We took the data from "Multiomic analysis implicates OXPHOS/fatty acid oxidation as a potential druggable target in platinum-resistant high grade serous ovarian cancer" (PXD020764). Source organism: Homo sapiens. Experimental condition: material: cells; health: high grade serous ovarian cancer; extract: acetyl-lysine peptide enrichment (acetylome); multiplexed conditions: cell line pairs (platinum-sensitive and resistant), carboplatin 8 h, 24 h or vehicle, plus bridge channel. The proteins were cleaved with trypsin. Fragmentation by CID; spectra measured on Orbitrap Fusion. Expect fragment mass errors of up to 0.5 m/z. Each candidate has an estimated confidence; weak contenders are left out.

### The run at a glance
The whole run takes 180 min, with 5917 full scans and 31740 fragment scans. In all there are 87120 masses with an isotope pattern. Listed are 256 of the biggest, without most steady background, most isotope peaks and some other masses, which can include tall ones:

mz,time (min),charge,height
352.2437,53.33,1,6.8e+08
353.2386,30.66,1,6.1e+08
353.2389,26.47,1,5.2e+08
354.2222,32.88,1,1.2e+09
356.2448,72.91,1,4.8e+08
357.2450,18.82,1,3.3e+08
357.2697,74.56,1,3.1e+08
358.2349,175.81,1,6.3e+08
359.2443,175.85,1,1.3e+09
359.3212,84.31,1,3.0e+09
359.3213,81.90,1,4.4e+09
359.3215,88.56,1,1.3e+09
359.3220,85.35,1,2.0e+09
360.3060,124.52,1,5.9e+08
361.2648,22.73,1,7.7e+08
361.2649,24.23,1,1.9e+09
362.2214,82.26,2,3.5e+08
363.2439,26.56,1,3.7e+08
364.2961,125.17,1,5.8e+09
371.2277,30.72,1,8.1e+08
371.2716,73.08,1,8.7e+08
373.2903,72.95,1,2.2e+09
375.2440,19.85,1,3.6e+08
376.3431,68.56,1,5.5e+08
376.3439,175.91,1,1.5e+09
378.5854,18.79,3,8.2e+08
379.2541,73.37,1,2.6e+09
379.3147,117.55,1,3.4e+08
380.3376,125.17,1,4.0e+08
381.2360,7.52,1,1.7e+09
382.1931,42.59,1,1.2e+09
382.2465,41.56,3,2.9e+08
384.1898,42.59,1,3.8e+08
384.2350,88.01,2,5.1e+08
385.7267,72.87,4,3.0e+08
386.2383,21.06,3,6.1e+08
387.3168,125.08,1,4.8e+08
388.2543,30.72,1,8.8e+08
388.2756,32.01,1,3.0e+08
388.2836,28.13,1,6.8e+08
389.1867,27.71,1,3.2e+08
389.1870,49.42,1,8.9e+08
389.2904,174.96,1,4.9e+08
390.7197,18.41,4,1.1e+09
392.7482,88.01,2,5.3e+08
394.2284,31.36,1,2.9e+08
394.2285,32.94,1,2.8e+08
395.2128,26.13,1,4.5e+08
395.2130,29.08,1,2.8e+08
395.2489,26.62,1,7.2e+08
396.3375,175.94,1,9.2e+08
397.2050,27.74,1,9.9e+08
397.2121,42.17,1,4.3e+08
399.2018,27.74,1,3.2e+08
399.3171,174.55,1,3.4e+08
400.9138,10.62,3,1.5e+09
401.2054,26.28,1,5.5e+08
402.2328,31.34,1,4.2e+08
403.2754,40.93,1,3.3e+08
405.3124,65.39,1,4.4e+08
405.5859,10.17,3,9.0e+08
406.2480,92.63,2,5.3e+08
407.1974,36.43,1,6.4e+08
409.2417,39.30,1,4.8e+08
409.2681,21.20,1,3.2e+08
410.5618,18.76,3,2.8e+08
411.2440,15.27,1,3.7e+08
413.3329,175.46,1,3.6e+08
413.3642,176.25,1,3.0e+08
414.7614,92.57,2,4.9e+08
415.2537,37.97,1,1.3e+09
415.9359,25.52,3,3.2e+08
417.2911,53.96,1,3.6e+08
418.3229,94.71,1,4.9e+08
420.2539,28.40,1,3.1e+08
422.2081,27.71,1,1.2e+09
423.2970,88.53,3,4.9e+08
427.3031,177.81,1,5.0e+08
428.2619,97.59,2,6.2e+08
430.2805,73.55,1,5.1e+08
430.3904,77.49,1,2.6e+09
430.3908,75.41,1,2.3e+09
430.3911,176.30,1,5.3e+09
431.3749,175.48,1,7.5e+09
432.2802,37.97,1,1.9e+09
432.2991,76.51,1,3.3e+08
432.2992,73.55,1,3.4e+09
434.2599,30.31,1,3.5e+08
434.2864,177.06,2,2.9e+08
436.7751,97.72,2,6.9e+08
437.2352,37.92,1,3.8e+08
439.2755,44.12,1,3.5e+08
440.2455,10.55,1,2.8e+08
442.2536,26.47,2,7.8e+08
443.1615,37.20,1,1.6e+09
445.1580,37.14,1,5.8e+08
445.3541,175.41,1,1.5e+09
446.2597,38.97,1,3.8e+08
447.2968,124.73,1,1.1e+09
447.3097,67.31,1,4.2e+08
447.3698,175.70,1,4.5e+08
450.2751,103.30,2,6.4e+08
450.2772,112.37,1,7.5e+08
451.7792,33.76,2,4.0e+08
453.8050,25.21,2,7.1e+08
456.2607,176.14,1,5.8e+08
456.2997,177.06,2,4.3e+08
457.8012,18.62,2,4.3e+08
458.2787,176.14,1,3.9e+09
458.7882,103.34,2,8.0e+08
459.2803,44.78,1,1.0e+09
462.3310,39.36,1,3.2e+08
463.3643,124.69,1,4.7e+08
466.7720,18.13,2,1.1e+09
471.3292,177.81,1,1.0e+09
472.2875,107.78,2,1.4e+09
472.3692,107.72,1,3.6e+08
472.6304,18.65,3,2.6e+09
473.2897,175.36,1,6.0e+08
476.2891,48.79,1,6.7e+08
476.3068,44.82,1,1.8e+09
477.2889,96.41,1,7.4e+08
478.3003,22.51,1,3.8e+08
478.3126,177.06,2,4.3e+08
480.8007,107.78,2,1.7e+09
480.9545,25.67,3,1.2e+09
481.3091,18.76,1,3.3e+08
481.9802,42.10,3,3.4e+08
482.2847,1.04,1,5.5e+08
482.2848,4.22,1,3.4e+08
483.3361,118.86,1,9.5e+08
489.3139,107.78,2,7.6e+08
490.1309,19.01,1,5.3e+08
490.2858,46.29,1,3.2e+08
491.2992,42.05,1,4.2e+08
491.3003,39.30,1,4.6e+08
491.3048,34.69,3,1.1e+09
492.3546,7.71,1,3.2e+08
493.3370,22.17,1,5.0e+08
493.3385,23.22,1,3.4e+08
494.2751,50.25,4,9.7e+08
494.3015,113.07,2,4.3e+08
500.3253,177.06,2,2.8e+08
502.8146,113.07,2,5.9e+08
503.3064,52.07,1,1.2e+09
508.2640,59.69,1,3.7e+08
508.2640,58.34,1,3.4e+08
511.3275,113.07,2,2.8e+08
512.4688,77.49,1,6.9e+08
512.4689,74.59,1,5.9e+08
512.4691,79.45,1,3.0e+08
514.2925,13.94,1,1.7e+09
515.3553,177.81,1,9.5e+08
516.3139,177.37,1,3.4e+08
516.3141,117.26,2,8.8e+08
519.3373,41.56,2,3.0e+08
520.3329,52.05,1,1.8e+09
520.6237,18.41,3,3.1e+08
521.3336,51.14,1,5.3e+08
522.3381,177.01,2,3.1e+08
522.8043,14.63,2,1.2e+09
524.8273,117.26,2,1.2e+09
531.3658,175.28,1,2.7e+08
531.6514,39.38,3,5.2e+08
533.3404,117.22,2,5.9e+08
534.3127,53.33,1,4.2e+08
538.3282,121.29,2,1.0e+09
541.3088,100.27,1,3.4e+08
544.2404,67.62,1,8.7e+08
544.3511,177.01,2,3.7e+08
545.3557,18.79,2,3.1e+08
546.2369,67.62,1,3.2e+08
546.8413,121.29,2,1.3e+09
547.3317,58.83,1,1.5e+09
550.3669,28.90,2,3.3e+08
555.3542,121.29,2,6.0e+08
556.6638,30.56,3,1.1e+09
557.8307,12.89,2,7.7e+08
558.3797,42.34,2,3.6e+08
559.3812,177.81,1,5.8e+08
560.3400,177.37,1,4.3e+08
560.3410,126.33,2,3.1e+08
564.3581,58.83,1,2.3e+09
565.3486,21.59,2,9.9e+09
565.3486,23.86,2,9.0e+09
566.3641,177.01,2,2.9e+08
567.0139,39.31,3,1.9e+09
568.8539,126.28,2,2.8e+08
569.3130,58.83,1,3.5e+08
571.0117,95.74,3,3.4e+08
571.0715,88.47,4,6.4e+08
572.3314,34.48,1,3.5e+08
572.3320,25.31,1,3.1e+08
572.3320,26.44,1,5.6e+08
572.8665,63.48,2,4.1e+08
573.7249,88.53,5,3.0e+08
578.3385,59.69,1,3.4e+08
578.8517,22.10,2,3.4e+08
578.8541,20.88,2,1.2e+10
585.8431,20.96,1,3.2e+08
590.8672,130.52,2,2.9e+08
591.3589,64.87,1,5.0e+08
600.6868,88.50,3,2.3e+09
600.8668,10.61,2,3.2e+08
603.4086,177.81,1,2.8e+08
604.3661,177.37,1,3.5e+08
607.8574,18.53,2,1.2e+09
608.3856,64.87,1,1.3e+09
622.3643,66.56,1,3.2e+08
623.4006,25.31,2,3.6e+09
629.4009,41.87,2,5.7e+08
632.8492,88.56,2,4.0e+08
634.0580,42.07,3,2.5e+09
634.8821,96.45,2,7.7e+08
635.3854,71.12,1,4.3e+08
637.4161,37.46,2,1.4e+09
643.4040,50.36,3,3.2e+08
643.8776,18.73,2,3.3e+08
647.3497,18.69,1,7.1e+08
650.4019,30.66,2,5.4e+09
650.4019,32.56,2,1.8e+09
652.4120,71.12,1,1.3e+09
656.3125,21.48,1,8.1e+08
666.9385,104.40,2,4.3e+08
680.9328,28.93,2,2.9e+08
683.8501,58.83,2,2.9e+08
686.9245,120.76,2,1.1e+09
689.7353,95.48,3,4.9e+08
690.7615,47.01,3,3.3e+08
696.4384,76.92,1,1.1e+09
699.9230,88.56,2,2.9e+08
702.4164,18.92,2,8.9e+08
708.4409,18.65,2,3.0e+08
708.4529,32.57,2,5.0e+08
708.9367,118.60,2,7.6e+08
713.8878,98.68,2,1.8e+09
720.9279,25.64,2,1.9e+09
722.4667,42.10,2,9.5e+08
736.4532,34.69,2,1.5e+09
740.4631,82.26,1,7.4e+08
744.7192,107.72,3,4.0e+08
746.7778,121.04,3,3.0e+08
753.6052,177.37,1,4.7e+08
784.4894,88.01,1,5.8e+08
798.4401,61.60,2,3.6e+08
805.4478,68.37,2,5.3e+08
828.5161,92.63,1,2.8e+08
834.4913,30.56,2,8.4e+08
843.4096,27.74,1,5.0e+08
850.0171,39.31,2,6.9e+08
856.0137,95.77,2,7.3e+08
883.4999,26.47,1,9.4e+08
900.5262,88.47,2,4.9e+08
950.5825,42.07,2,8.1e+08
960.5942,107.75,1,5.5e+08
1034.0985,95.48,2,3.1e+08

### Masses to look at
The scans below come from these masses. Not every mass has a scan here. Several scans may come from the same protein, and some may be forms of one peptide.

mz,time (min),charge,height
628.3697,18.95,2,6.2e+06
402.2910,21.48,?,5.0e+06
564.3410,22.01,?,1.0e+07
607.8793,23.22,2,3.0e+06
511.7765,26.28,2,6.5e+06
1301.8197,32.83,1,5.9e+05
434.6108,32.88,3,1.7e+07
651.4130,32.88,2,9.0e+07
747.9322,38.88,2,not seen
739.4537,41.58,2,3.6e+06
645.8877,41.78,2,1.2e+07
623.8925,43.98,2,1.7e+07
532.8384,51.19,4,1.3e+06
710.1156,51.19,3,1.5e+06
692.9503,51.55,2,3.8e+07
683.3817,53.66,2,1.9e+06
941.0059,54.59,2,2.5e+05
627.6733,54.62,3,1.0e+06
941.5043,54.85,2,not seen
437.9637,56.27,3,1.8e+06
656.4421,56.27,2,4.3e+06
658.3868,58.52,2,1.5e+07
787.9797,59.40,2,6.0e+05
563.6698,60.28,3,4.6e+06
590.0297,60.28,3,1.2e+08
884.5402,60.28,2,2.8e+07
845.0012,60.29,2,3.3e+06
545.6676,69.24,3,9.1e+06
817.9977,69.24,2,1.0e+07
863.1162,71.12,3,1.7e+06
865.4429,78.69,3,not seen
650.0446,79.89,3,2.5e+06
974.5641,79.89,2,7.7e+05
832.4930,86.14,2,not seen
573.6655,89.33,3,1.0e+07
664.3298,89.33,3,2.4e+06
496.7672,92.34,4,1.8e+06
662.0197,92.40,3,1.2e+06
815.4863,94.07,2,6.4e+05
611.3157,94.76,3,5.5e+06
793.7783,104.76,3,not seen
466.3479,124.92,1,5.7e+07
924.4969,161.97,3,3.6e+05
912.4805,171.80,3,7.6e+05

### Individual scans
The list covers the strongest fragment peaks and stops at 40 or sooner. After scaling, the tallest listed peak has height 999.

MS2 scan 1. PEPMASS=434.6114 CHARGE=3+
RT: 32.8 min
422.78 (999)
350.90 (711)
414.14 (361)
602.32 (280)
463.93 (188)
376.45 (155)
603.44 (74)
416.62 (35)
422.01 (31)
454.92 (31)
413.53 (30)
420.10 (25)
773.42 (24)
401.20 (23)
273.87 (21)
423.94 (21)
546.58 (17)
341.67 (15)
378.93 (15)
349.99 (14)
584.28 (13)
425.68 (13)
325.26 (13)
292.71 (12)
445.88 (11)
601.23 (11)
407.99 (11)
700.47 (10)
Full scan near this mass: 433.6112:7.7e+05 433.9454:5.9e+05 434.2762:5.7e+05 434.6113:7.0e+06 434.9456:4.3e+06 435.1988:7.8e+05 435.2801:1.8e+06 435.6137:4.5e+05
Marked peaks: 376.45 (y1); 273.87 (y2^2); 350.90 (y4^2); 401.20 (y5^2); 602.32 (b4); 463.93 (b7^2); 454.92 (b7-H2O^2)
Best match: (tmt)-AVTTPGK(ac)K(tmt)
Probability correct: 99%
Source protein: Nucleolin (NCL, P19338)

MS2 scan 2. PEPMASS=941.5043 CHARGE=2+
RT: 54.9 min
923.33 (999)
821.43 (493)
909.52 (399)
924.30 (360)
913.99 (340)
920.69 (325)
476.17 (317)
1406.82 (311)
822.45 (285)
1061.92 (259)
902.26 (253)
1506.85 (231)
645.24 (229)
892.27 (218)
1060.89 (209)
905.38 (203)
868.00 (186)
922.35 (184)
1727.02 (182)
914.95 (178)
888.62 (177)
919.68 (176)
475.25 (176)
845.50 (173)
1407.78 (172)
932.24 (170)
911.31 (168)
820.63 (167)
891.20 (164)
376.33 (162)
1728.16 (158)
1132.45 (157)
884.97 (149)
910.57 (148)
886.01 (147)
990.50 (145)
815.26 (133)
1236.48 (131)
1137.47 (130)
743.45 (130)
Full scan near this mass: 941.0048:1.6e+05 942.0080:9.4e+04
Marked peaks: 376.33 (y1); 475.25 (y2); 645.24 (y3); 815.26 (y5); 476.17 (b2); 821.43 (b5); 892.27 (b6); 1137.47 (b9); 1236.48 (b10); 1406.82 (b11); 932.24 (parent-H2O^2); 822.45 (b5 isotope); 1407.78 (b11 isotope)
Best match: (tmt)-MDETDASSAVK(ac)VK(tmt) at M+1
Probability correct: 99%
Source protein: TAR DNA-binding protein 43 (TARDBP, Q13148)

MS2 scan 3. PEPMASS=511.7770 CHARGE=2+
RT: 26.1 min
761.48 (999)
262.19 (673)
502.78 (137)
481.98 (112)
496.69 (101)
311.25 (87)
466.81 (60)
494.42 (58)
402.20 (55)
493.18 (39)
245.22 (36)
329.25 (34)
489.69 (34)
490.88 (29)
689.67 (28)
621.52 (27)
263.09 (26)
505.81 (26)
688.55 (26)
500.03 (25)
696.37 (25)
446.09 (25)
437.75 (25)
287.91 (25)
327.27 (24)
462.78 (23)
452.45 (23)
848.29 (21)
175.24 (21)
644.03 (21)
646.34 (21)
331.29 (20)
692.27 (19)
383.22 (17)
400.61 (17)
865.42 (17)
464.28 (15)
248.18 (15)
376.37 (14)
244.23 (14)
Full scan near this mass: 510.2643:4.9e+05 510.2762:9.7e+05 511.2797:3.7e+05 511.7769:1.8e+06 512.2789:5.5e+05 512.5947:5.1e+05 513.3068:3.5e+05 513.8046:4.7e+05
Marked peaks: 175.24 (y1); 262.19 (y2); 621.52 (y5); 311.25 (y5^2); 331.29 (b1); 402.20 (b2); 646.34 (b4); 761.48 (b5); 848.29 (b6); 245.22 (y2-NH3); 502.78 (parent-H2O^2)
Best match: (tmt)-TAPFDSR
Probability correct: 65%
Source protein: Cytochrome c oxidase subunit 6B1 (COX6B1, P14854), if the peptide is right

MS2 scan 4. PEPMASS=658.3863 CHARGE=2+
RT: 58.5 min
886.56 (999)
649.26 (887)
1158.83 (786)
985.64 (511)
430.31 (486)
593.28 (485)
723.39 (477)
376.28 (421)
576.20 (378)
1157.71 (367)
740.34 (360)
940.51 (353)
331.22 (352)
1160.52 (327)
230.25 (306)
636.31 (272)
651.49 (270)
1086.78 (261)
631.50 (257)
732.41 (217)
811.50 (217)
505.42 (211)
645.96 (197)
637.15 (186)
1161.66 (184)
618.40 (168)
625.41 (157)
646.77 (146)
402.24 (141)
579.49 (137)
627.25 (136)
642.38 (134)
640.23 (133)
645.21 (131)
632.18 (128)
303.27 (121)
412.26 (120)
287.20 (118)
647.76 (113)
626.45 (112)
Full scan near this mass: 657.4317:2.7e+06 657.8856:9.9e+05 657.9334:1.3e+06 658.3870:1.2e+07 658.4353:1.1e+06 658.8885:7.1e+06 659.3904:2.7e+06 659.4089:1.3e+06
Marked peaks: 376.28 (y1); 505.42 (y2); 576.20 (y3); 723.39 (y4); 886.56 (y5); 985.64 (y6); 331.22 (b1); 430.31 (b2); 593.28 (b3); 740.34 (b4); 811.50 (b5); 940.51 (b6); 412.26 (b2-H2O); 303.27 (a1); 402.24 (a2); 649.26 (parent-H2O^2)
Best match: (tmt)-TVYFAEK(tmt)
Probability correct: 99%
Source protein: Cysteine-rich protein 2 (CRIP2, P52943)

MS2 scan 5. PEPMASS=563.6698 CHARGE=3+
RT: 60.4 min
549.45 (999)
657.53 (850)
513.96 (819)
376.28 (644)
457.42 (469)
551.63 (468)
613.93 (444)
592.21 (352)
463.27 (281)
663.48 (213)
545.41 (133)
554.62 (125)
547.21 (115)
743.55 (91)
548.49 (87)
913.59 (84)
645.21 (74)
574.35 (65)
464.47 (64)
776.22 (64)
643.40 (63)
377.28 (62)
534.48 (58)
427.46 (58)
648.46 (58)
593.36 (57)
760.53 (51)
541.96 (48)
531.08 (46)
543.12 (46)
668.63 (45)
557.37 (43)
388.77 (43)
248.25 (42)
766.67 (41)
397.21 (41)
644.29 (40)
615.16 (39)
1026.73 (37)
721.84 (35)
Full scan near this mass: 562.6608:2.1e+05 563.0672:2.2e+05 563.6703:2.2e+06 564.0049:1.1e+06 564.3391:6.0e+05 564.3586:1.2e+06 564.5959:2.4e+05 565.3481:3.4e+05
Marked peaks: 376.28 (y1); 463.27 (y2); 592.21 (y3); 663.48 (y4); 388.77 (y5^2); 743.55 (b6); 913.59 (b7); 457.42 (b7^2); 1026.73 (b8); 513.96 (b8^2); 549.45 (b9^2); 613.93 (b10^2); 657.53 (b11^2); 574.35 (y3-H2O); 648.46 (b11-H2O^2); 545.41 (a4); 377.28 (y1 isotope); 593.36 (y3 isotope)
Best match: (tmt)-ASNAAVK(ac)LAESK(tmt)
Probability correct: 99%
Source protein: Protein SCAF11 (SCAF11, Q99590)

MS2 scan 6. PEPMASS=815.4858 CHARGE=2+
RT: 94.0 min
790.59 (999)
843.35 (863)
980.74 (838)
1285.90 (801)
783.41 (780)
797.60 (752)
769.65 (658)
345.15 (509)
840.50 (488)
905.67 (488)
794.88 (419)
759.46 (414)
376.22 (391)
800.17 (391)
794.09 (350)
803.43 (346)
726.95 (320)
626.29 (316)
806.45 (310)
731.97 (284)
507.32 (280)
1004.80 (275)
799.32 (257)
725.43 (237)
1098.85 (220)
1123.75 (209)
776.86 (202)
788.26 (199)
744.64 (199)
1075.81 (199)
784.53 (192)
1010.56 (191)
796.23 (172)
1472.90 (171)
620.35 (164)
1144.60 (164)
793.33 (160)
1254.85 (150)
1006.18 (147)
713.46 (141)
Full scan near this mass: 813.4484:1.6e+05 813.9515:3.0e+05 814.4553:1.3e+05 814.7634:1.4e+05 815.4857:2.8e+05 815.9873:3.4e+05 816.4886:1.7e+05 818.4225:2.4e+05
Marked peaks: 376.22 (y1); 507.32 (y2); 620.35 (y3); 790.59 (y4); 905.67 (y5); 1004.80 (y6); 1075.81 (y7); 1285.90 (y9); 345.15 (b1); 626.29 (b4); 725.43 (b5); 840.50 (b6); 1010.56 (b7); 1123.75 (b8); 1254.85 (b9); 806.45 (parent-H2O^2)
Best match: (tmt)-DPLAVDK(ac)IMK(tmt)
Probability correct: 99%
Source protein: Protein S100-A10 (S100A10, P60903)

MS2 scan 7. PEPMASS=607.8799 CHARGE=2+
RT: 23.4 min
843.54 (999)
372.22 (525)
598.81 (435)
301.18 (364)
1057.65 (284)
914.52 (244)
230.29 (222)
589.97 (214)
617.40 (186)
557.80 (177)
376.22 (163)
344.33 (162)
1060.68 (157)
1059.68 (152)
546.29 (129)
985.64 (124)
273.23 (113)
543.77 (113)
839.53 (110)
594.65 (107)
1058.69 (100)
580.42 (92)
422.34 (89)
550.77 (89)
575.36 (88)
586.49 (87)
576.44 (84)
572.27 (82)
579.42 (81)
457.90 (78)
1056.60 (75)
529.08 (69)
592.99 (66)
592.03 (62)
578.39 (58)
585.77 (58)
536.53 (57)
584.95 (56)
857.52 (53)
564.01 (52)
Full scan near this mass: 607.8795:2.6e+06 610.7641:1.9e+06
Marked peaks: 376.22 (y1); 546.29 (y2); 617.40 (y3); 843.54 (y5); 422.34 (y5^2); 914.52 (y6); 457.90 (y6^2); 301.18 (b1); 372.22 (b2); 839.53 (b6); 273.23 (a1); 344.33 (a2); 598.81 (parent-H2O^2)
Best match: (tmt)-AAPEAK(ac)K(tmt)
Probability correct: 99%
Source protein: Nucleolin (NCL, P19338)

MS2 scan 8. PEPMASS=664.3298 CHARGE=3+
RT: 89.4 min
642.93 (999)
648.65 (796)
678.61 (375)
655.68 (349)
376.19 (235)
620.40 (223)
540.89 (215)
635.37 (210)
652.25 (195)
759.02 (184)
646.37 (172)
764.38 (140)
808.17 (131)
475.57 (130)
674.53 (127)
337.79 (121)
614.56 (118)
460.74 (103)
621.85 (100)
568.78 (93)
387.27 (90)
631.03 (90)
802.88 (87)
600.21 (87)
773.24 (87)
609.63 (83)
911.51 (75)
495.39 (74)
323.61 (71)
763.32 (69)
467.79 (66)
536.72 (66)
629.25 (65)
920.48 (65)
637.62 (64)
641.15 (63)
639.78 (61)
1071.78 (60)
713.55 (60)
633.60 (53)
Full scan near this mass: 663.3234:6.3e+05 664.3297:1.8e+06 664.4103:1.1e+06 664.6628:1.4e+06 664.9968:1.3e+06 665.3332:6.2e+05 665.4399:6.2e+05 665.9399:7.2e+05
Marked peaks: 376.19 (y1); 635.37 (y3); 764.38 (y4); 911.51 (y5); 536.72 (y6^2); 609.63 (y7^2); 674.53 (b3); 337.79 (b3^2); 773.24 (b4); 387.27 (b4^2); 920.48 (b5); 460.74 (b5^2); 540.89 (b6^2); 614.56 (b7^2); 678.61 (b8^2); 759.02 (b9^2); 808.17 (b10^2); 646.37 (a3)
Best match: (tmt)-C(cam)FHVFC(cam)FEC(cam)VK(tmt)
Probability correct: 99%
Source protein: E3 ubiquitin-protein ligase BRE1A (RNF20, Q5VTR2)

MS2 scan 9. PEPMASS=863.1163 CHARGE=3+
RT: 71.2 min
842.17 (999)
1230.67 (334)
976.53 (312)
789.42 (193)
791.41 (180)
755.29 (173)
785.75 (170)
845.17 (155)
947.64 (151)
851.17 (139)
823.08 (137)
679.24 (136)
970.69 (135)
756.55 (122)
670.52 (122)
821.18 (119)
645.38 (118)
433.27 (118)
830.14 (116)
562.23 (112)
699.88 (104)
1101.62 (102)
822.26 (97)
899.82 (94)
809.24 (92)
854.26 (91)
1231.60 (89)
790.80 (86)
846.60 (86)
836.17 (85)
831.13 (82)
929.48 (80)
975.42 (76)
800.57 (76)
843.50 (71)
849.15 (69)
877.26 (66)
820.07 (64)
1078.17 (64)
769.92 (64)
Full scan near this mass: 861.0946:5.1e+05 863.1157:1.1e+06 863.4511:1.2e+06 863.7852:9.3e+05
Marked peaks: 433.27 (y2); 562.23 (y3); 789.42 (y5); 947.64 (y7); 679.24 (y11^2); 645.38 (b5); 970.69 (b8); 1101.62 (b9); 1230.67 (b10); 699.88 (b12^2); 756.55 (b13^2); 821.18 (b14^2); 899.82 (b16^2); 1078.17 (b19^2); 929.48 (y7-H2O); 670.52 (y11-H2O^2); 800.57 (y13-H2O^2); 843.50 (a7); 1231.60 (b10 isotope)
Best match: (tmt)-GATGEPEVMEPALEGTGK(ac)EGK(tmt)
Probability correct: 90%
Source protein: Nucleolar protein 6 (NOL6, Q9H6R4)

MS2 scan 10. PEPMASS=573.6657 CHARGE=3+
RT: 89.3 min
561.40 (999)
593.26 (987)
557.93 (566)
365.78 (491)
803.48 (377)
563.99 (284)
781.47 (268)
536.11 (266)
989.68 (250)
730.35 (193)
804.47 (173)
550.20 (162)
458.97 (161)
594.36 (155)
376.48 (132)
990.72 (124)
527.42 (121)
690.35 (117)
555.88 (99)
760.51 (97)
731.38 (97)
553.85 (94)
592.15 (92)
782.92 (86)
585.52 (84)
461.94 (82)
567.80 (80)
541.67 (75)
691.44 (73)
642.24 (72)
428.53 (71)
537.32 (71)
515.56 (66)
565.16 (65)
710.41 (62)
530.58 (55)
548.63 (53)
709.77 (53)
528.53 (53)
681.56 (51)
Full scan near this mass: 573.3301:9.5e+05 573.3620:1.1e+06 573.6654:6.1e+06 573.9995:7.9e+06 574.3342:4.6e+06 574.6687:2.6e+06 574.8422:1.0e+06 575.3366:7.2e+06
Marked peaks: 376.48 (y1); 536.11 (y2); 593.26 (y3); 730.35 (y4); 365.78 (y4^2); 458.97 (y5^2); 515.56 (y6^2); 709.77 (y9^2); 527.42 (b3); 690.35 (b4); 803.48 (b5); 989.68 (b6); 563.99 (b7^2); 592.15 (b8^2); 567.80 (parent-H2O^3); 528.53 (b3 isotope); 594.36 (y3 isotope); 731.38 (y4 isotope); 804.47 (b5 isotope); 990.72 (b6 isotope)
Best match: (tmt)-ALIYLWHGC(cam)K(tmt)
Probability correct: 99%
Source protein: Supervillin (SVIL, O95425)

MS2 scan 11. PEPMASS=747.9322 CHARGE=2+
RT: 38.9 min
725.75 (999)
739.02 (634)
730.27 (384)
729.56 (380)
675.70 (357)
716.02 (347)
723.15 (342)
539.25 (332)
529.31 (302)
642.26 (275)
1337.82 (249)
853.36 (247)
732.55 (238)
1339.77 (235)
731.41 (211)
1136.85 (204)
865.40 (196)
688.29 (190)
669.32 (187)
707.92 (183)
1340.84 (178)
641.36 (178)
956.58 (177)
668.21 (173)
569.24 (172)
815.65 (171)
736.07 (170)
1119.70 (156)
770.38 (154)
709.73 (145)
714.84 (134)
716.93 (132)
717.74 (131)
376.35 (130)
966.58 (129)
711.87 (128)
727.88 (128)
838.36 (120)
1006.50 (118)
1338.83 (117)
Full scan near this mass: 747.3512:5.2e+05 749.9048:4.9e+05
Marked peaks: 376.35 (y1); 539.25 (y2); 668.21 (y3); 725.75 (y4); 853.36 (y5); 966.58 (y6); 1136.85 (y7); 529.31 (b2); 642.26 (b3); 770.38 (b4); 956.58 (b6); 1119.70 (b7 or y7-NH3); 739.02 (parent-H2O^2)
Best match: (tmt)-EK(ac)IQGEYK(tmt)
Probability correct: 99%
Source protein: ATP-dependent RNA helicase A (DHX9, Q08211)

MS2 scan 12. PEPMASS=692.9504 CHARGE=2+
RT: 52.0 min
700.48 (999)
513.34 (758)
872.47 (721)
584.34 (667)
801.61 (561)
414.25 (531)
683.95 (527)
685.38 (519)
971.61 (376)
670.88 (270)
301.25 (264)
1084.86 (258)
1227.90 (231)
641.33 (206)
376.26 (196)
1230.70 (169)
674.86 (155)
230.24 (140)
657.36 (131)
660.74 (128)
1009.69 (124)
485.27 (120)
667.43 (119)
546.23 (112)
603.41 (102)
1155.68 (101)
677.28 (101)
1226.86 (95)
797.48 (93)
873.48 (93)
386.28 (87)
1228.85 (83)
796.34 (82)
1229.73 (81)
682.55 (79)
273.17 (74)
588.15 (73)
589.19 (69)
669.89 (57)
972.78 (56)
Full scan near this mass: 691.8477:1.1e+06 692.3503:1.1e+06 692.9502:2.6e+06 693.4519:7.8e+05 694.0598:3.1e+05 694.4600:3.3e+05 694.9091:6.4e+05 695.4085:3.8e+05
Marked peaks: 376.26 (y1); 546.23 (y2); 603.41 (y3); 700.48 (y4); 801.61 (y5); 872.47 (y6); 971.61 (y7); 1084.86 (y8); 301.25 (b1); 414.25 (b2); 513.34 (b3); 584.34 (b4); 685.38 (b5); 1009.69 (b8); 682.55 (y4-H2O); 667.43 (b5-H2O); 273.17 (a1); 386.28 (a2); 485.27 (a3); 683.95 (parent-H2O^2); 873.48 (y6 isotope); 972.78 (y7 isotope)
Best match: (tmt)-ALVATPGK(ac)K(tmt)
Probability correct: 99%
Source protein: Nucleolin (NCL, P19338)

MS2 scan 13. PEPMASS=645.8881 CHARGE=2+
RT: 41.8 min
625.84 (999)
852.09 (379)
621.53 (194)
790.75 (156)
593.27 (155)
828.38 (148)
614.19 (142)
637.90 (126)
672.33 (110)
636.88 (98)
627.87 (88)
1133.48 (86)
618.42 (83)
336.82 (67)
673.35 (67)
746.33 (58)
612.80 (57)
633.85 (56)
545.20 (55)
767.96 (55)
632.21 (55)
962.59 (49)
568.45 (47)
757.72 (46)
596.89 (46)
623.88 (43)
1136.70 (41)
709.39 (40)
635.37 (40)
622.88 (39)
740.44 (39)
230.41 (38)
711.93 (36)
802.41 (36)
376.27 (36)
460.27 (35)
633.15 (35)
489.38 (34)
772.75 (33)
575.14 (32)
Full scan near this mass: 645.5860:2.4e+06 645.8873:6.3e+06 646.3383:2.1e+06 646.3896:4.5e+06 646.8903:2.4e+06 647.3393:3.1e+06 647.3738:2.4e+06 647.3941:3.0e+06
Marked peaks: 376.27 (y1); 489.38 (y2); 618.42 (y3); 962.59 (y6); 802.41 (b5); 636.88 (parent-H2O^2)
Best match: (tmt)-VTQDELK(tmt)
Probability correct: 90%
Source protein: Nucleolin (NCL, P19338)

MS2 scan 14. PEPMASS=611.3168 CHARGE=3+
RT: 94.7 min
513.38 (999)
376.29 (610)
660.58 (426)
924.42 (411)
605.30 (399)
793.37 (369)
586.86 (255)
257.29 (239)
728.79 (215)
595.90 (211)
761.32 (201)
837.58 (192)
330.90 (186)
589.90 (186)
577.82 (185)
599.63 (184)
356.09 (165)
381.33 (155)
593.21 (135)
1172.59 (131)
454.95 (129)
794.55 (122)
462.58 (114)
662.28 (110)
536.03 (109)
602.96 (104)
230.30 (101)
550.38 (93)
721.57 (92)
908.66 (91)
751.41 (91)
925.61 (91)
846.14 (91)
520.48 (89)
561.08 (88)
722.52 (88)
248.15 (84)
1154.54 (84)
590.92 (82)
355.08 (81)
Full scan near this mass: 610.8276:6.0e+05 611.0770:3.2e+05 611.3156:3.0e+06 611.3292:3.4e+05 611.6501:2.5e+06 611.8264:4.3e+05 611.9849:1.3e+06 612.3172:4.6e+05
Marked peaks: 376.29 (y1); 513.38 (y2); 257.29 (y2^2); 330.90 (y3^2); 761.32 (y4); 381.33 (y4^2); 908.66 (y5); 454.95 (y5^2); 520.48 (y6^2); 662.28 (b4); 793.37 (b5); 924.42 (b6); 1172.59 (b8); 586.86 (b8^2); 728.79 (b10^2); 1154.54 (b8-H2O); 660.58 (b9^2 or y3); 605.30 (parent-H2O^3); 794.55 (b5 isotope); 925.61 (b6 isotope)
Best match: (tmt)-AMETMMFTFHK(tmt)
Probability correct: 99%
Source protein: Protein S100-A10 (S100A10, P60903)

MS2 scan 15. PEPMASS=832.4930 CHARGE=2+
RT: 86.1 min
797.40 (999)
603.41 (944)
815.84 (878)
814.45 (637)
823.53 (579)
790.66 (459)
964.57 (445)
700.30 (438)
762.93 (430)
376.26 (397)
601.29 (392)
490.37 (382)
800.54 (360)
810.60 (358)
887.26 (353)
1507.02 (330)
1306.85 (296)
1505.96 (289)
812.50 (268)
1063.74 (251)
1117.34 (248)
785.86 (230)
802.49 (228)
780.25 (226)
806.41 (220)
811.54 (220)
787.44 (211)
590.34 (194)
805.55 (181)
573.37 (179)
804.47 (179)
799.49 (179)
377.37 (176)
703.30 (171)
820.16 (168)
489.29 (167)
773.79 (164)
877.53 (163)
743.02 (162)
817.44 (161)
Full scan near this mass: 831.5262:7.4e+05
Marked peaks: 376.26 (y1); 489.29 (y2); 590.34 (y3); 703.30 (y4); 790.66 (y5); 877.53 (y6); 964.57 (y7); 1063.74 (y8); 1306.85 (y10); 601.29 (b3); 700.30 (b4); 787.44 (b5); 573.37 (a3 or y3-NH3); 823.53 (parent-H2O^2)
Best match: (tmt)-QGWVSSSLTLK(tmt)
Probability correct: 99%
Source protein: Basal cell adhesion molecule (BCAM, P50895)

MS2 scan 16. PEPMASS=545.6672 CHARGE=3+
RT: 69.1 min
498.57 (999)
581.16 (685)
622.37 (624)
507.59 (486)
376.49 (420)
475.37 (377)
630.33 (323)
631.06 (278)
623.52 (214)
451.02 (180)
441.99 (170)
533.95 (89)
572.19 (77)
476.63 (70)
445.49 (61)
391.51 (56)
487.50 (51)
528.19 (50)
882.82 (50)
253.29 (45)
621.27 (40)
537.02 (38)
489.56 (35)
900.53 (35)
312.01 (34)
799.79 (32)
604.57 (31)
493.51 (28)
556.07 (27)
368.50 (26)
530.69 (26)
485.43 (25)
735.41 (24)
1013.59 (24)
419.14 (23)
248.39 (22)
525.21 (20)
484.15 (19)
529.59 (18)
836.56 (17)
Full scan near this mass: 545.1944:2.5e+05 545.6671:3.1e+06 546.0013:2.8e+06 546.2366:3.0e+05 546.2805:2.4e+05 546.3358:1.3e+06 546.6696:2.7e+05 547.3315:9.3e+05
Marked peaks: 376.49 (y1); 475.37 (y2); 622.37 (y3); 735.41 (y4); 368.50 (y4^2); 836.56 (y5); 419.14 (y5^2); 900.53 (b6); 451.02 (b6^2); 1013.59 (b7); 507.59 (b7^2); 581.16 (b8^2); 630.33 (b9^2); 441.99 (b6-H2O^2); 498.57 (b7-H2O^2); 623.52 (y3 isotope)
Best match: (tmt)-SQPSK(ac)TLFVK(tmt)
Probability correct: 98%
Source protein: Nucleolin (NCL, P19338)

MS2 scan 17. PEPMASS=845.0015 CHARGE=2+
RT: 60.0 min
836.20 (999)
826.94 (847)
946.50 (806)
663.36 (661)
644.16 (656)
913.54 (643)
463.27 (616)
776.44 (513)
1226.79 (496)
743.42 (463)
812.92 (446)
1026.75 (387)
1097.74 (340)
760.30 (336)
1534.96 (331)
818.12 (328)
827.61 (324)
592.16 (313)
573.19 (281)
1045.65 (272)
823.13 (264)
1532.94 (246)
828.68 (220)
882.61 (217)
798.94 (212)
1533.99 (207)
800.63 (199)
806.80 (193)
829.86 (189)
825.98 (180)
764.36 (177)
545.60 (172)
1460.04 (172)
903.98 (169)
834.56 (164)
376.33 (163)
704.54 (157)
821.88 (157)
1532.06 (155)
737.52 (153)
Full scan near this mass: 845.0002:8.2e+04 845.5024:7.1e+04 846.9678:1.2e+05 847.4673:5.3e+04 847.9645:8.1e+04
The same neutral mass as scan 5, at another charge and at about the same time. The peaks in common include scan 5's b6, b7, y1, y2, y3 and y4.
Marked peaks: 376.33 (y1); 463.27 (y2); 592.16 (y3); 663.36 (y4); 776.44 (y5); 946.50 (y6); 1045.65 (y7); 573.19 (b4); 743.42 (b6); 913.54 (b7); 1097.74 (b9); 1226.79 (b10); 836.20 (parent-H2O^2)
Best match: (tmt)-ASNAAVK(ac)LAESK(tmt)
Probability correct: 99%
Source protein: Protein SCAF11 (SCAF11, Q99590)

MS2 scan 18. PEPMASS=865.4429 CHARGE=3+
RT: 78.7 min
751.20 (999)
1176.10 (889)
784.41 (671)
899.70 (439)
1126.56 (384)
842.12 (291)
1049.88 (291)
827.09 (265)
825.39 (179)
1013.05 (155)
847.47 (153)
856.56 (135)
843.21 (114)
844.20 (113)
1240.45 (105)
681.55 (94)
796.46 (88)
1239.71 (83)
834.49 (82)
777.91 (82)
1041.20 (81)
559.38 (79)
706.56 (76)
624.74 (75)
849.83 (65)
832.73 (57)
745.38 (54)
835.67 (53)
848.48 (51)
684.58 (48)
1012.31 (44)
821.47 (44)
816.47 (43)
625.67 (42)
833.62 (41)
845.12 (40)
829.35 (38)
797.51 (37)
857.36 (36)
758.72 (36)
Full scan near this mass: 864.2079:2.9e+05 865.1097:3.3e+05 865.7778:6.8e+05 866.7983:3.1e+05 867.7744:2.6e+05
Marked peaks: 796.46 (y7); 706.56 (b12^2); 842.12 (b14^2); 899.70 (b15^2); 1041.20 (b18^2); 1126.56 (b19^2); 751.20 (b19^3); 784.41 (b20^3); 1239.71 (b21^2); 827.09 (b21^3); 797.51 (y7 isotope)
Best match: (tmt)-GVNTGAVGSYIYDRDPEGK(ac)VQP at M+1
Probability correct: 65%
Source protein: Cysteine-rich protein 2 (CRIP2, P52943), if the peptide is right

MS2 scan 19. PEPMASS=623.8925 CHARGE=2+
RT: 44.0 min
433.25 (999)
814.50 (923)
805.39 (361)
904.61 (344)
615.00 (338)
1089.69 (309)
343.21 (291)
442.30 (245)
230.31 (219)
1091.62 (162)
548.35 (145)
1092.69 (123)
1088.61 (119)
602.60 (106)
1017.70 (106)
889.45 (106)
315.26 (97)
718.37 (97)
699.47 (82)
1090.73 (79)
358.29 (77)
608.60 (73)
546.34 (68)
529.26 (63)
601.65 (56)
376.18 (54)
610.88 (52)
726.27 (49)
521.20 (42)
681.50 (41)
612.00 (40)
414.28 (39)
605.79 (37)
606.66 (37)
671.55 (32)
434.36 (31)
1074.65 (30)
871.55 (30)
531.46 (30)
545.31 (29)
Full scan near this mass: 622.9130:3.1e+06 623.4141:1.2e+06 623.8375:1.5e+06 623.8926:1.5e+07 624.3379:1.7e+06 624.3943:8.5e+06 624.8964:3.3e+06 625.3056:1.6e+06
Marked peaks: 376.18 (y1); 433.25 (y2); 548.35 (y3); 718.37 (y4); 805.39 (y5); 904.61 (y6); 343.21 (b1); 442.30 (b2); 529.26 (b3); 699.47 (b4); 814.50 (b5); 871.55 (b6); 358.29 (y1-H2O); 681.50 (b4-H2O); 315.26 (a1); 414.28 (a2); 615.00 (parent-H2O^2); 434.36 (y2 isotope)
Best match: (tmt)-LVSK(ac)DGK(tmt)
Probability correct: 99%
Source protein: Nucleolin (NCL, P19338)

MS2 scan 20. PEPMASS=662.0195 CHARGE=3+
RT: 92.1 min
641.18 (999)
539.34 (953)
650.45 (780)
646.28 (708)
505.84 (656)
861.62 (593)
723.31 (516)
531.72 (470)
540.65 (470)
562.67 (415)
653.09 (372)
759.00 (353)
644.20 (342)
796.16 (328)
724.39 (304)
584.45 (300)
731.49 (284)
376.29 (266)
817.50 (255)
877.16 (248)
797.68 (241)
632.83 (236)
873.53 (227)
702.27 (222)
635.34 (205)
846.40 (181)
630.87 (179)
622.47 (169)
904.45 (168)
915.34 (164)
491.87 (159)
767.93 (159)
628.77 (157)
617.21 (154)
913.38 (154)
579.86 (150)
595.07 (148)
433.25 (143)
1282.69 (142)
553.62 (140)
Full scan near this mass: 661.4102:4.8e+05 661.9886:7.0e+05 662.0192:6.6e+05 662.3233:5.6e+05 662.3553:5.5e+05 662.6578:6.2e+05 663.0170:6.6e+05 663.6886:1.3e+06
Marked peaks: 653.09 (y5); 861.62 (y7); 646.28 (b4); 873.53 (b6); 505.84 (b7^2); 562.67 (b8^2); 630.87 (b9^2); 723.31 (b11^2); 796.16 (b12^2); 531.72 (b12^3); 376.29 (y3-NH3); 635.34 (y5-H2O); 731.49 (a5)
Best match: (tmt)-VGMEINHLHALFMSR
Probability correct: 99%
Source protein: SEC23-interacting protein (SEC23IP, Q9Y6Y8)

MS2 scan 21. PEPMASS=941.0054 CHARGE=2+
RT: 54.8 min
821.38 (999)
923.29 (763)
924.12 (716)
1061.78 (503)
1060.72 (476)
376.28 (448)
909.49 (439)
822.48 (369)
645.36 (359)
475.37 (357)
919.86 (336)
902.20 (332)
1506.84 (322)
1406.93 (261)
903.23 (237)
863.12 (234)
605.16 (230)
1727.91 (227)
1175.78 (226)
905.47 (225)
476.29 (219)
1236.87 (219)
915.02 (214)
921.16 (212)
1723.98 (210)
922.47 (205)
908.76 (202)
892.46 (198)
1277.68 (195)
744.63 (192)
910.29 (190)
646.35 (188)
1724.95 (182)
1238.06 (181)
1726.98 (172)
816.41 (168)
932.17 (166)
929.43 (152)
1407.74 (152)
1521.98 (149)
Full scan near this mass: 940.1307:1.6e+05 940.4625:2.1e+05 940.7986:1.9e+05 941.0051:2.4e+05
Marked peaks: 376.28 (y1); 475.37 (y2); 645.36 (y3); 744.63 (y4); 1060.72 (y8); 1175.78 (y9); 605.16 (b3); 821.38 (b5); 892.46 (b6); 1406.93 (b11); 932.17 (parent-H2O^2); 646.35 (y3 isotope); 822.48 (b5 isotope); 1407.74 (b11 isotope)
Best match: (tmt)-MDETDASSAVK(ac)VK(tmt)
Probability correct: 99%
Source protein: TAR DNA-binding protein 43 (TARDBP, Q13148)

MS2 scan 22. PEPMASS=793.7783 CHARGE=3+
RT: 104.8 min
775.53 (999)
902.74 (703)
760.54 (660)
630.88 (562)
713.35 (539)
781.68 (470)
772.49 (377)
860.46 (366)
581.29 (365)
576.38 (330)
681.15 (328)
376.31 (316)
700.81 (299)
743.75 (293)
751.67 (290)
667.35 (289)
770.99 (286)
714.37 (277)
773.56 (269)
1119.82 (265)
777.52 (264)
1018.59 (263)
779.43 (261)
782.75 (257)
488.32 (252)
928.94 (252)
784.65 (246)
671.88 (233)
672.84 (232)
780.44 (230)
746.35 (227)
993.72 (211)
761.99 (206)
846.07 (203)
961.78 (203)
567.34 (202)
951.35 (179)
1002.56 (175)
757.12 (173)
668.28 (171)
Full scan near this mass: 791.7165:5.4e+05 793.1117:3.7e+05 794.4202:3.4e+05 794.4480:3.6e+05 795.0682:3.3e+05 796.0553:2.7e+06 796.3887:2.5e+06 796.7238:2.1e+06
Marked peaks: 376.31 (y1); 576.38 (y3); 746.35 (y5); 860.46 (y7); 1018.59 (y9); 581.29 (b7^2); 630.88 (b8^2); 681.15 (b9^2); 760.54 (b11^2); 846.07 (b14^2); 902.74 (b15^2); 993.72 (b17-H2O^2); 488.32 (b6^2 or b2-NH3); 1002.56 (b17^2 or y17-H2O^2)
Best match: (tmt)-QFYHLGWVTGTGGGISLK(tmt)
Probability correct: 99%
Source protein: Methylthioribulose-1-phosphate dehydratase (APIP, Q96GX9)

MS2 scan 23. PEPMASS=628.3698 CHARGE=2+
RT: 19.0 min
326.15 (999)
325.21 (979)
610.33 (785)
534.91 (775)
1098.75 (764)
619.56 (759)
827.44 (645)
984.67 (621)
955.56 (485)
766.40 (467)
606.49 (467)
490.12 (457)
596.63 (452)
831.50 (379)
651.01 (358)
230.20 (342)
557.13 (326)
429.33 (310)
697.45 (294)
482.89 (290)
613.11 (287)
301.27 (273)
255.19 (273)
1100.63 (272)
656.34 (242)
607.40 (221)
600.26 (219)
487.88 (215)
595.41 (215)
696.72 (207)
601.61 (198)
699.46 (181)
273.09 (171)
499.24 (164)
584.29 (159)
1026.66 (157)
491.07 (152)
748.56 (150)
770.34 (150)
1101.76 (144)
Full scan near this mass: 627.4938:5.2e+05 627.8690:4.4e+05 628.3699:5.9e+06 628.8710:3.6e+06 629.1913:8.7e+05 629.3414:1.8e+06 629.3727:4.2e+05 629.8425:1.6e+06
Marked peaks: 499.24 (y4); 600.26 (y5); 699.46 (y6); 770.34 (y7); 827.44 (y8); 955.56 (y9); 301.27 (b1); 429.33 (b2); 557.13 (b4); 656.34 (b5); 984.67 (b8); 255.19 (y2-NH3); 273.09 (a1); 619.56 (parent-H2O^2)
Best match: (tmt)-AQGAVTGK(ac)PR
Probability correct: 99%
Source protein: DNA repair protein XRCC1 (XRCC1, P18887)

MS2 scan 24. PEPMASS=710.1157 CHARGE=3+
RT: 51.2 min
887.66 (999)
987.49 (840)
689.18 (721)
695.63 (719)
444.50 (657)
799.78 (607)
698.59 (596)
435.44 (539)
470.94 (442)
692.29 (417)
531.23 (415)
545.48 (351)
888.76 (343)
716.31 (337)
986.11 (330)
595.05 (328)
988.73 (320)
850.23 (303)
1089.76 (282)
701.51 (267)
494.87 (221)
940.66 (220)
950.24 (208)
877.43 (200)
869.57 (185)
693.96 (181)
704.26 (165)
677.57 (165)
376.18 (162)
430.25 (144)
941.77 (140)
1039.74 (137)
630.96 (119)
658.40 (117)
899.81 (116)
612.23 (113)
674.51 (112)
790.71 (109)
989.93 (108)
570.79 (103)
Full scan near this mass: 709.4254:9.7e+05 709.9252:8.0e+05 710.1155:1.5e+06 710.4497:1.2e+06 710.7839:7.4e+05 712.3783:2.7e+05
Marked peaks: 376.18 (y1); 887.66 (y4); 444.50 (y4^2); 988.73 (y5); 494.87 (y5^2); 1089.76 (y6); 545.48 (y6^2); 595.05 (y7^2); 799.78 (y11^2); 850.23 (y12^2); 899.81 (y13^2); 430.25 (b2); 869.57 (b6); 435.44 (b6^2); 940.66 (b7); 470.94 (b7^2); 1039.74 (b8); 570.79 (b9^2); 698.59 (b12^2); 877.43 (b13^2); 790.71 (y3 or y11-H2O^2); 704.26 (parent-H2O^3); 888.76 (y4 isotope); 941.77 (b7 isotope)
Best match: (tmt)-TVTPAK(ac)AVTTPGK(tmt)K(tmt)
Probability correct: 99%
Source protein: Nucleolin (NCL, P19338)

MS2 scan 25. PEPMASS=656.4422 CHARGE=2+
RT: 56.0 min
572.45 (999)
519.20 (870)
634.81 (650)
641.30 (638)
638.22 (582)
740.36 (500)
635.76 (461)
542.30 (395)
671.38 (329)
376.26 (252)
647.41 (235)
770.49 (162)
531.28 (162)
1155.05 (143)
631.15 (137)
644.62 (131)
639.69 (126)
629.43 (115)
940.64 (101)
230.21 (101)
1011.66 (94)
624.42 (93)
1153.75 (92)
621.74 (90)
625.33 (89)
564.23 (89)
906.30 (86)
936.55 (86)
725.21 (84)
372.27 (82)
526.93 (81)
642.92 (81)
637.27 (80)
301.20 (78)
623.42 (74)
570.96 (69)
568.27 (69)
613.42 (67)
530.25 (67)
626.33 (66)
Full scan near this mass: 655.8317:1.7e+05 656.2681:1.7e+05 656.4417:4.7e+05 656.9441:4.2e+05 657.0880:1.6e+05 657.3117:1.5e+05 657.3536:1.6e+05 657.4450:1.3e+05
Marked peaks: 376.26 (y1); 572.45 (y3); 671.38 (y4); 770.49 (y5); 940.64 (y6); 1011.66 (y7); 301.20 (b1); 372.27 (b2); 542.30 (b3); 641.30 (b4); 740.36 (b5); 936.55 (b7); 623.42 (b4-H2O); 624.42 (b4-NH3); 613.42 (a4); 647.41 (parent-H2O^2)
Best match: (tmt)-AAK(ac)VVPVK(tmt)
Probability correct: 99%
Source protein: Nucleolin (NCL, P19338)

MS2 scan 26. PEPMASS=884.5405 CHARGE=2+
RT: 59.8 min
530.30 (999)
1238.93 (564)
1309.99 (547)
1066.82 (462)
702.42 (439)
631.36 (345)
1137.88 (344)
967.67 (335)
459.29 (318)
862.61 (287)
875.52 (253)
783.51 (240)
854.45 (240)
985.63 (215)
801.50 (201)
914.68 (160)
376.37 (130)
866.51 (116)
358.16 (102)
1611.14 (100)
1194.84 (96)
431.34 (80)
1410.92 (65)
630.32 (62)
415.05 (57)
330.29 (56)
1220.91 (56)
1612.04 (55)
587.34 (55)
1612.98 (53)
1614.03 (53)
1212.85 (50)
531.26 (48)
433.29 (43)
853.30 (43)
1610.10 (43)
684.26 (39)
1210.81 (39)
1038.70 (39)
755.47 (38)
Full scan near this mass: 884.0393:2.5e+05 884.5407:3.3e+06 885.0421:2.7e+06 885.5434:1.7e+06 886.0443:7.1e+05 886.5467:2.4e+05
Marked peaks: 376.37 (y1); 433.29 (y2); 530.30 (y3); 631.36 (y4); 702.42 (y5); 801.50 (y6); 914.68 (y7); 985.63 (y8); 1212.85 (y10); 1309.99 (y11); 1410.92 (y12); 358.16 (b2); 459.29 (b3); 783.51 (b6); 854.45 (b7); 967.67 (b8); 1066.82 (b9); 1137.88 (b10); 1238.93 (b11); 1194.84 (y10-H2O); 1220.91 (b11-H2O); 330.29 (a2); 431.34 (a3); 755.47 (a6); 1038.70 (a9); 1210.81 (a11); 875.52 (parent-H2O^2); 531.26 (y3 isotope)
Best match: (tmt)-GATPGK(ac)ALVATPGK(tmt)
Probability correct: 99%
Source protein: Nucleolin (NCL, P19338)

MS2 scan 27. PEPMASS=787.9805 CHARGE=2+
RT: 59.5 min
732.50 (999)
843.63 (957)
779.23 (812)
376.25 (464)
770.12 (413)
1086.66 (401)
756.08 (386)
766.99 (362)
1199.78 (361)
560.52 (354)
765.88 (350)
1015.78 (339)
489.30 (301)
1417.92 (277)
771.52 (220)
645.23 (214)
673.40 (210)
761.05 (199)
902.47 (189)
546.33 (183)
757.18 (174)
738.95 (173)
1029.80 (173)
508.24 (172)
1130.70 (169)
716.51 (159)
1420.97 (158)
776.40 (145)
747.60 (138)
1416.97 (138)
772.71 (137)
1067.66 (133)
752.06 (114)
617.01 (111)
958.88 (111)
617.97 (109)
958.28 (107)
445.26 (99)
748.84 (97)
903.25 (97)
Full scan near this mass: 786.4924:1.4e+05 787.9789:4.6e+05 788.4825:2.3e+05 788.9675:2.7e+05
Marked peaks: 376.25 (y1); 489.30 (y2); 560.52 (y3); 673.40 (y4); 843.63 (y5); 958.88 (y6); 1029.80 (y7); 1130.70 (y8); 445.26 (b2); 546.33 (b3); 732.50 (b5); 902.47 (b6); 1015.78 (b7); 1086.66 (b8); 1199.78 (b9); 779.23 (parent-H2O^2)
Best match: (tmt)-NTTADK(ac)LAIK(tmt)
Probability correct: 99%
Source protein: Coilin (COIL, P38432)

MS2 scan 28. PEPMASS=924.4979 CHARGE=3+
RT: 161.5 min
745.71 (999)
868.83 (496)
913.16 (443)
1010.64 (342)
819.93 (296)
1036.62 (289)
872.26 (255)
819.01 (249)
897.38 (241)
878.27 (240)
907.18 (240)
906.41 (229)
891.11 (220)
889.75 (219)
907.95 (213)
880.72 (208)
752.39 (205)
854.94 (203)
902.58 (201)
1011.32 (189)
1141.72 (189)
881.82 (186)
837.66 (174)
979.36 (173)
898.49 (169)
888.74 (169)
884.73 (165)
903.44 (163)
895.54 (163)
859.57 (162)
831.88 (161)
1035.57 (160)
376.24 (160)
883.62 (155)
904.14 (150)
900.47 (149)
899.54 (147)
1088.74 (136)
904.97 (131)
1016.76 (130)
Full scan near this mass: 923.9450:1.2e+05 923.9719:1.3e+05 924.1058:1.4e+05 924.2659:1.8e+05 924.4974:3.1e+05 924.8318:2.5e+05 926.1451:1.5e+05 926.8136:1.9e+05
Marked peaks: 376.24 (y1); 752.39 (y4); 1036.62 (y7); 745.71 (b12^2); 819.01 (b13^2); 868.83 (b14^2); 897.38 (b15^2); 1010.64 (b17^2); 859.57 (b14-H2O^2)
Best match: (tmt)-VEGTEPTTAFNLFVGNLNFN(deam)K(tmt)
Probability correct: 25%
Next best: (tmt)-VEGTEPTTAFNLFVGNLN(deam)FNK(tmt), probability 25%; (tmt)-VEGTEPTTAFNLFVGNLNFNK(tmt) at M+1, probability 10%
Source protein: Nucleolin (NCL, P19338), if the peptide is right

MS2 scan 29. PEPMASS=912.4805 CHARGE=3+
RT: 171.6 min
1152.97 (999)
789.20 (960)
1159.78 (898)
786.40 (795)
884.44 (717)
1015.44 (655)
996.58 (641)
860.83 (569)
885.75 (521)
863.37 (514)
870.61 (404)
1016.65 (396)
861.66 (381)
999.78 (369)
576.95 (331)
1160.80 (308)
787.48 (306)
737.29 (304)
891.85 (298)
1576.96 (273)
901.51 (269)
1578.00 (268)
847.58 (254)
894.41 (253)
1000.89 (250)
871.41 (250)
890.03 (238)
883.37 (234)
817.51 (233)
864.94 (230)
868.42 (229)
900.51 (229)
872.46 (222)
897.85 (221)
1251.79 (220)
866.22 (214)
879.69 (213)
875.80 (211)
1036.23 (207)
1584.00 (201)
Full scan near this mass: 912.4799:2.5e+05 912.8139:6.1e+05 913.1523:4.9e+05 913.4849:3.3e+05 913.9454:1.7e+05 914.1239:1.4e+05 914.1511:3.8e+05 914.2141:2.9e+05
Marked peaks: 737.29 (y6); 884.44 (y7); 1015.44 (y8); 576.95 (y9^2); 1251.79 (y10); 1576.96 (y13); 789.20 (y13^2); 870.61 (y14^2); 786.40 (b5); 883.37 (b6); 996.58 (b7); 1159.78 (b8); 1584.00 (b12); 860.83 (b13^2); 999.78 (b15^2); 787.48 (b5 isotope); 1160.80 (b8 isotope); 1578.00 (y13 isotope)
Best match: (tmt)-NVITEPIYPEVVHMFAVNMFR
Probability correct: 90%
Source protein: Serine/threonine-protein phosphatase 2A 56 kDa regulatory subunit gamma isoform (PPP2R5C, Q13362)

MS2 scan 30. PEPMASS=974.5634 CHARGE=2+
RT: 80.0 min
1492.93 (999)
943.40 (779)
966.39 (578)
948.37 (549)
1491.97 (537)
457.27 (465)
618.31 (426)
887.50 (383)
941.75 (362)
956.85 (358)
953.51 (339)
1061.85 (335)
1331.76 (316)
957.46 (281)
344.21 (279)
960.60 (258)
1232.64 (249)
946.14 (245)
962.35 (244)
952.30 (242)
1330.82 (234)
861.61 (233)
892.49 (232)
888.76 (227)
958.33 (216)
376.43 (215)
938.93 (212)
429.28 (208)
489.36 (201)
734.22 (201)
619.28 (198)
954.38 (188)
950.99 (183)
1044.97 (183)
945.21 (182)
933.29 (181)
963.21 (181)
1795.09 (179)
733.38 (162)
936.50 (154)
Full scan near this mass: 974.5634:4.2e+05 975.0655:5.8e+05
Compared with scan 13, the neutral mass is about 657.35 Da heavier. Recurring here: scan 13's y1, y2, y3 and y6.
Marked peaks: 376.43 (y1); 489.36 (y2); 618.31 (y3); 733.38 (y4); 861.61 (y5); 962.35 (y6); 1061.85 (y7); 1491.97 (y10); 344.21 (b1); 457.27 (b2); 887.50 (b5); 1330.82 (b9); 429.28 (a2); 966.39 (parent-NH3^2); 619.28 (y3 isotope); 963.21 (y6 isotope)
Best match: (tmt)-NLPYK(ac)VTQDELK(tmt)
Probability correct: 99%
Source protein: Nucleolin (NCL, P19338)

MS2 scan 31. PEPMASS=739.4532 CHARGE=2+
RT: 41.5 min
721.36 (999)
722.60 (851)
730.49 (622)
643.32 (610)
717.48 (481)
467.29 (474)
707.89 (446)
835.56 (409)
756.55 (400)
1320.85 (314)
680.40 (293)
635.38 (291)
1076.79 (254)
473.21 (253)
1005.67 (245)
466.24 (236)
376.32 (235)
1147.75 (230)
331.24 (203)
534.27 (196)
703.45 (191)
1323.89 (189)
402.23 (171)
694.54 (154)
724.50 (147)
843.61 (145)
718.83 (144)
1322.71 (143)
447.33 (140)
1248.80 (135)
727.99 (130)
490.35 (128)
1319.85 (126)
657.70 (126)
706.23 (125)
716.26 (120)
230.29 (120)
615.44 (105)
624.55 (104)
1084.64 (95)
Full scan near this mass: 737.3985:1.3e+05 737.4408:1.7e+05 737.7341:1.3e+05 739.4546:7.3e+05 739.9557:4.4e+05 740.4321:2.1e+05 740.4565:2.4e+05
Marked peaks: 376.32 (y1); 447.33 (y2); 534.27 (y3); 635.38 (y4); 835.56 (y6); 1005.67 (y7); 1076.79 (y8); 1147.75 (y9); 331.24 (b1); 402.23 (b2); 473.21 (b3); 643.32 (b4); 756.55 (b5); 843.61 (b6); 1084.64 (b9-H2O); 615.44 (a4); 730.49 (parent-H2O^2)
Best match: (tmt)-TAAK(ac)LSTSAK(tmt)
Probability correct: 99%
Source protein: Ubiquitin-conjugating enzyme E2 E2 (UBE2E2, Q96LR5)

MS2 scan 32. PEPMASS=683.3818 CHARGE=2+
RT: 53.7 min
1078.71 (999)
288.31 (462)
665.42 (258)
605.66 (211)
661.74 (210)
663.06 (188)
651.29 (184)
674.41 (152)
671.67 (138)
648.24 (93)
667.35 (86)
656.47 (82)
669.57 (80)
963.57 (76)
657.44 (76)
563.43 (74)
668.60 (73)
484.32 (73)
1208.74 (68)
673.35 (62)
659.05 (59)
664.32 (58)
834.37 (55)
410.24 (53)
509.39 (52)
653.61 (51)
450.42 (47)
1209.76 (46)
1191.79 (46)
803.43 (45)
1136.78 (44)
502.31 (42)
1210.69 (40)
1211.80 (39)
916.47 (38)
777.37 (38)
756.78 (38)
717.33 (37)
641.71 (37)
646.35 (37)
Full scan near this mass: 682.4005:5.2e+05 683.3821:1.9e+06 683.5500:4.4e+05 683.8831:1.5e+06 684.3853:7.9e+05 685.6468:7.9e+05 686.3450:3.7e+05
Marked peaks: 288.31 (y2); 803.43 (y6); 916.47 (y7); 450.42 (b2); 563.43 (b3); 664.32 (b4); 834.37 (b5); 963.57 (b6); 1078.71 (b7); 1191.79 (b8); 646.35 (b4-H2O); 674.41 (parent-H2O^2)
Best match: (tmt)-GYLTK(ac)EDLR
Probability correct: 99%
Source protein: Protein S100-A10 (S100A10, P60903)

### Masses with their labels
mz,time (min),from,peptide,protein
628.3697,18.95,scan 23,(tmt)-AQGAVTGK(ac)PR,XRCC1
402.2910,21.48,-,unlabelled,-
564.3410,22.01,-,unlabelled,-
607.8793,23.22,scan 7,(tmt)-AAPEAK(ac)K(tmt),NCL
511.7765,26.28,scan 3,(tmt)-TAPFDSR (uncertain),"COX6B1, if the peptide is right"
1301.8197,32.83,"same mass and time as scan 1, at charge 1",(tmt)-AVTTPGK(ac)K(tmt),NCL
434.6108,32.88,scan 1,(tmt)-AVTTPGK(ac)K(tmt),NCL
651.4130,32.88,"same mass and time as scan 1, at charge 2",(tmt)-AVTTPGK(ac)K(tmt),NCL
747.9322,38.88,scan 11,(tmt)-EK(ac)IQGEYK(tmt),DHX9
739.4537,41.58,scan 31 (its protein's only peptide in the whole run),(tmt)-TAAK(ac)LSTSAK(tmt),UBE2E2 (rests on one peptide)
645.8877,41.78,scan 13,(tmt)-VTQDELK(tmt),NCL
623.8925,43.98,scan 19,(tmt)-LVSK(ac)DGK(tmt),NCL
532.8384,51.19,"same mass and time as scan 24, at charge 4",(tmt)-TVTPAK(ac)AVTTPGK(tmt)K(tmt),NCL
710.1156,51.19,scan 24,(tmt)-TVTPAK(ac)AVTTPGK(tmt)K(tmt),NCL
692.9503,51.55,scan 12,(tmt)-ALVATPGK(ac)K(tmt),NCL
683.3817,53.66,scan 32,(tmt)-GYLTK(ac)EDLR,S100A10
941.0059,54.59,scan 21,(tmt)-MDETDASSAVK(ac)VK(tmt),TARDBP
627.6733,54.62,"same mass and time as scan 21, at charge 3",(tmt)-MDETDASSAVK(ac)VK(tmt),TARDBP
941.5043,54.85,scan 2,(tmt)-MDETDASSAVK(ac)VK(tmt) at M+1,TARDBP
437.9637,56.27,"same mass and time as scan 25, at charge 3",(tmt)-AAK(ac)VVPVK(tmt),NCL
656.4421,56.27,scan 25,(tmt)-AAK(ac)VVPVK(tmt),NCL
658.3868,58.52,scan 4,(tmt)-TVYFAEK(tmt),CRIP2
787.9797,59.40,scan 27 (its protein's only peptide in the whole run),(tmt)-NTTADK(ac)LAIK(tmt),COIL (rests on one peptide)
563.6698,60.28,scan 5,(tmt)-ASNAAVK(ac)LAESK(tmt),SCAF11
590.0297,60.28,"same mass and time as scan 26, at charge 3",(tmt)-GATPGK(ac)ALVATPGK(tmt),NCL
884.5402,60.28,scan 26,(tmt)-GATPGK(ac)ALVATPGK(tmt),NCL
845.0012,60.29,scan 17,(tmt)-ASNAAVK(ac)LAESK(tmt),SCAF11
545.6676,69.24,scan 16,(tmt)-SQPSK(ac)TLFVK(tmt),NCL
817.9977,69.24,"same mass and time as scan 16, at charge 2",(tmt)-SQPSK(ac)TLFVK(tmt),NCL
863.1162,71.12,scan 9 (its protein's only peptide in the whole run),(tmt)-GATGEPEVMEPALEGTGK(ac)EGK(tmt),NOL6 (rests on one peptide)
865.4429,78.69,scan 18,(tmt)-GVNTGAVGSYIYDRDPEGK(ac)VQP at M+1 (uncertain),"CRIP2, if the peptide is right"
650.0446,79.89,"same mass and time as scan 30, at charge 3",(tmt)-NLPYK(ac)VTQDELK(tmt),NCL
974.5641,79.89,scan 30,(tmt)-NLPYK(ac)VTQDELK(tmt),NCL
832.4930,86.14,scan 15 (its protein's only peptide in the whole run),(tmt)-QGWVSSSLTLK(tmt),BCAM (rests on one peptide)
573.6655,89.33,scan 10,(tmt)-ALIYLWHGC(cam)K(tmt),SVIL
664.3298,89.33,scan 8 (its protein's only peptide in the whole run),(tmt)-C(cam)FHVFC(cam)FEC(cam)VK(tmt),RNF20 (rests on one peptide)
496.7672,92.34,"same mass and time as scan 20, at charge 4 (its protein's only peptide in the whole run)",(tmt)-VGMEINHLHALFMSR,SEC23IP (rests on one peptide)
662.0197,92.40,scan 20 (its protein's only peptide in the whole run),(tmt)-VGMEINHLHALFMSR,SEC23IP (rests on one peptide)
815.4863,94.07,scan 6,(tmt)-DPLAVDK(ac)IMK(tmt),S100A10
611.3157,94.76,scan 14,(tmt)-AMETMMFTFHK(tmt),S100A10
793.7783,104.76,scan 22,(tmt)-QFYHLGWVTGTGGGISLK(tmt),APIP
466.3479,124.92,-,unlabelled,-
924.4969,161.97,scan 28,(tmt)-VEGTEPTTAFNLFVGNLNFN(deam)K(tmt) (only a guess),"NCL, if the peptide is right"
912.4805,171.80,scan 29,(tmt)-NVITEPIYPEVVHMFAVNMFR,PPP2R5C

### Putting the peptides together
- Scans 1, 7, 12, 13, 16, 19, 24, 25, 26 and 30: 10 peptides of Nucleolin (NCL, P19338). These scans cover residues 97-125, 221-228, 289-295, 399-410, 421-427 and 568-577 of its 710 residues. Scan 28 may belong here too.
- Scans 6, 14 and 32: 3 peptides of Protein S100-A10 (S100A10, P60903). These scans cover residues 8-18, 24-32 and 48-57 of its 97 residues.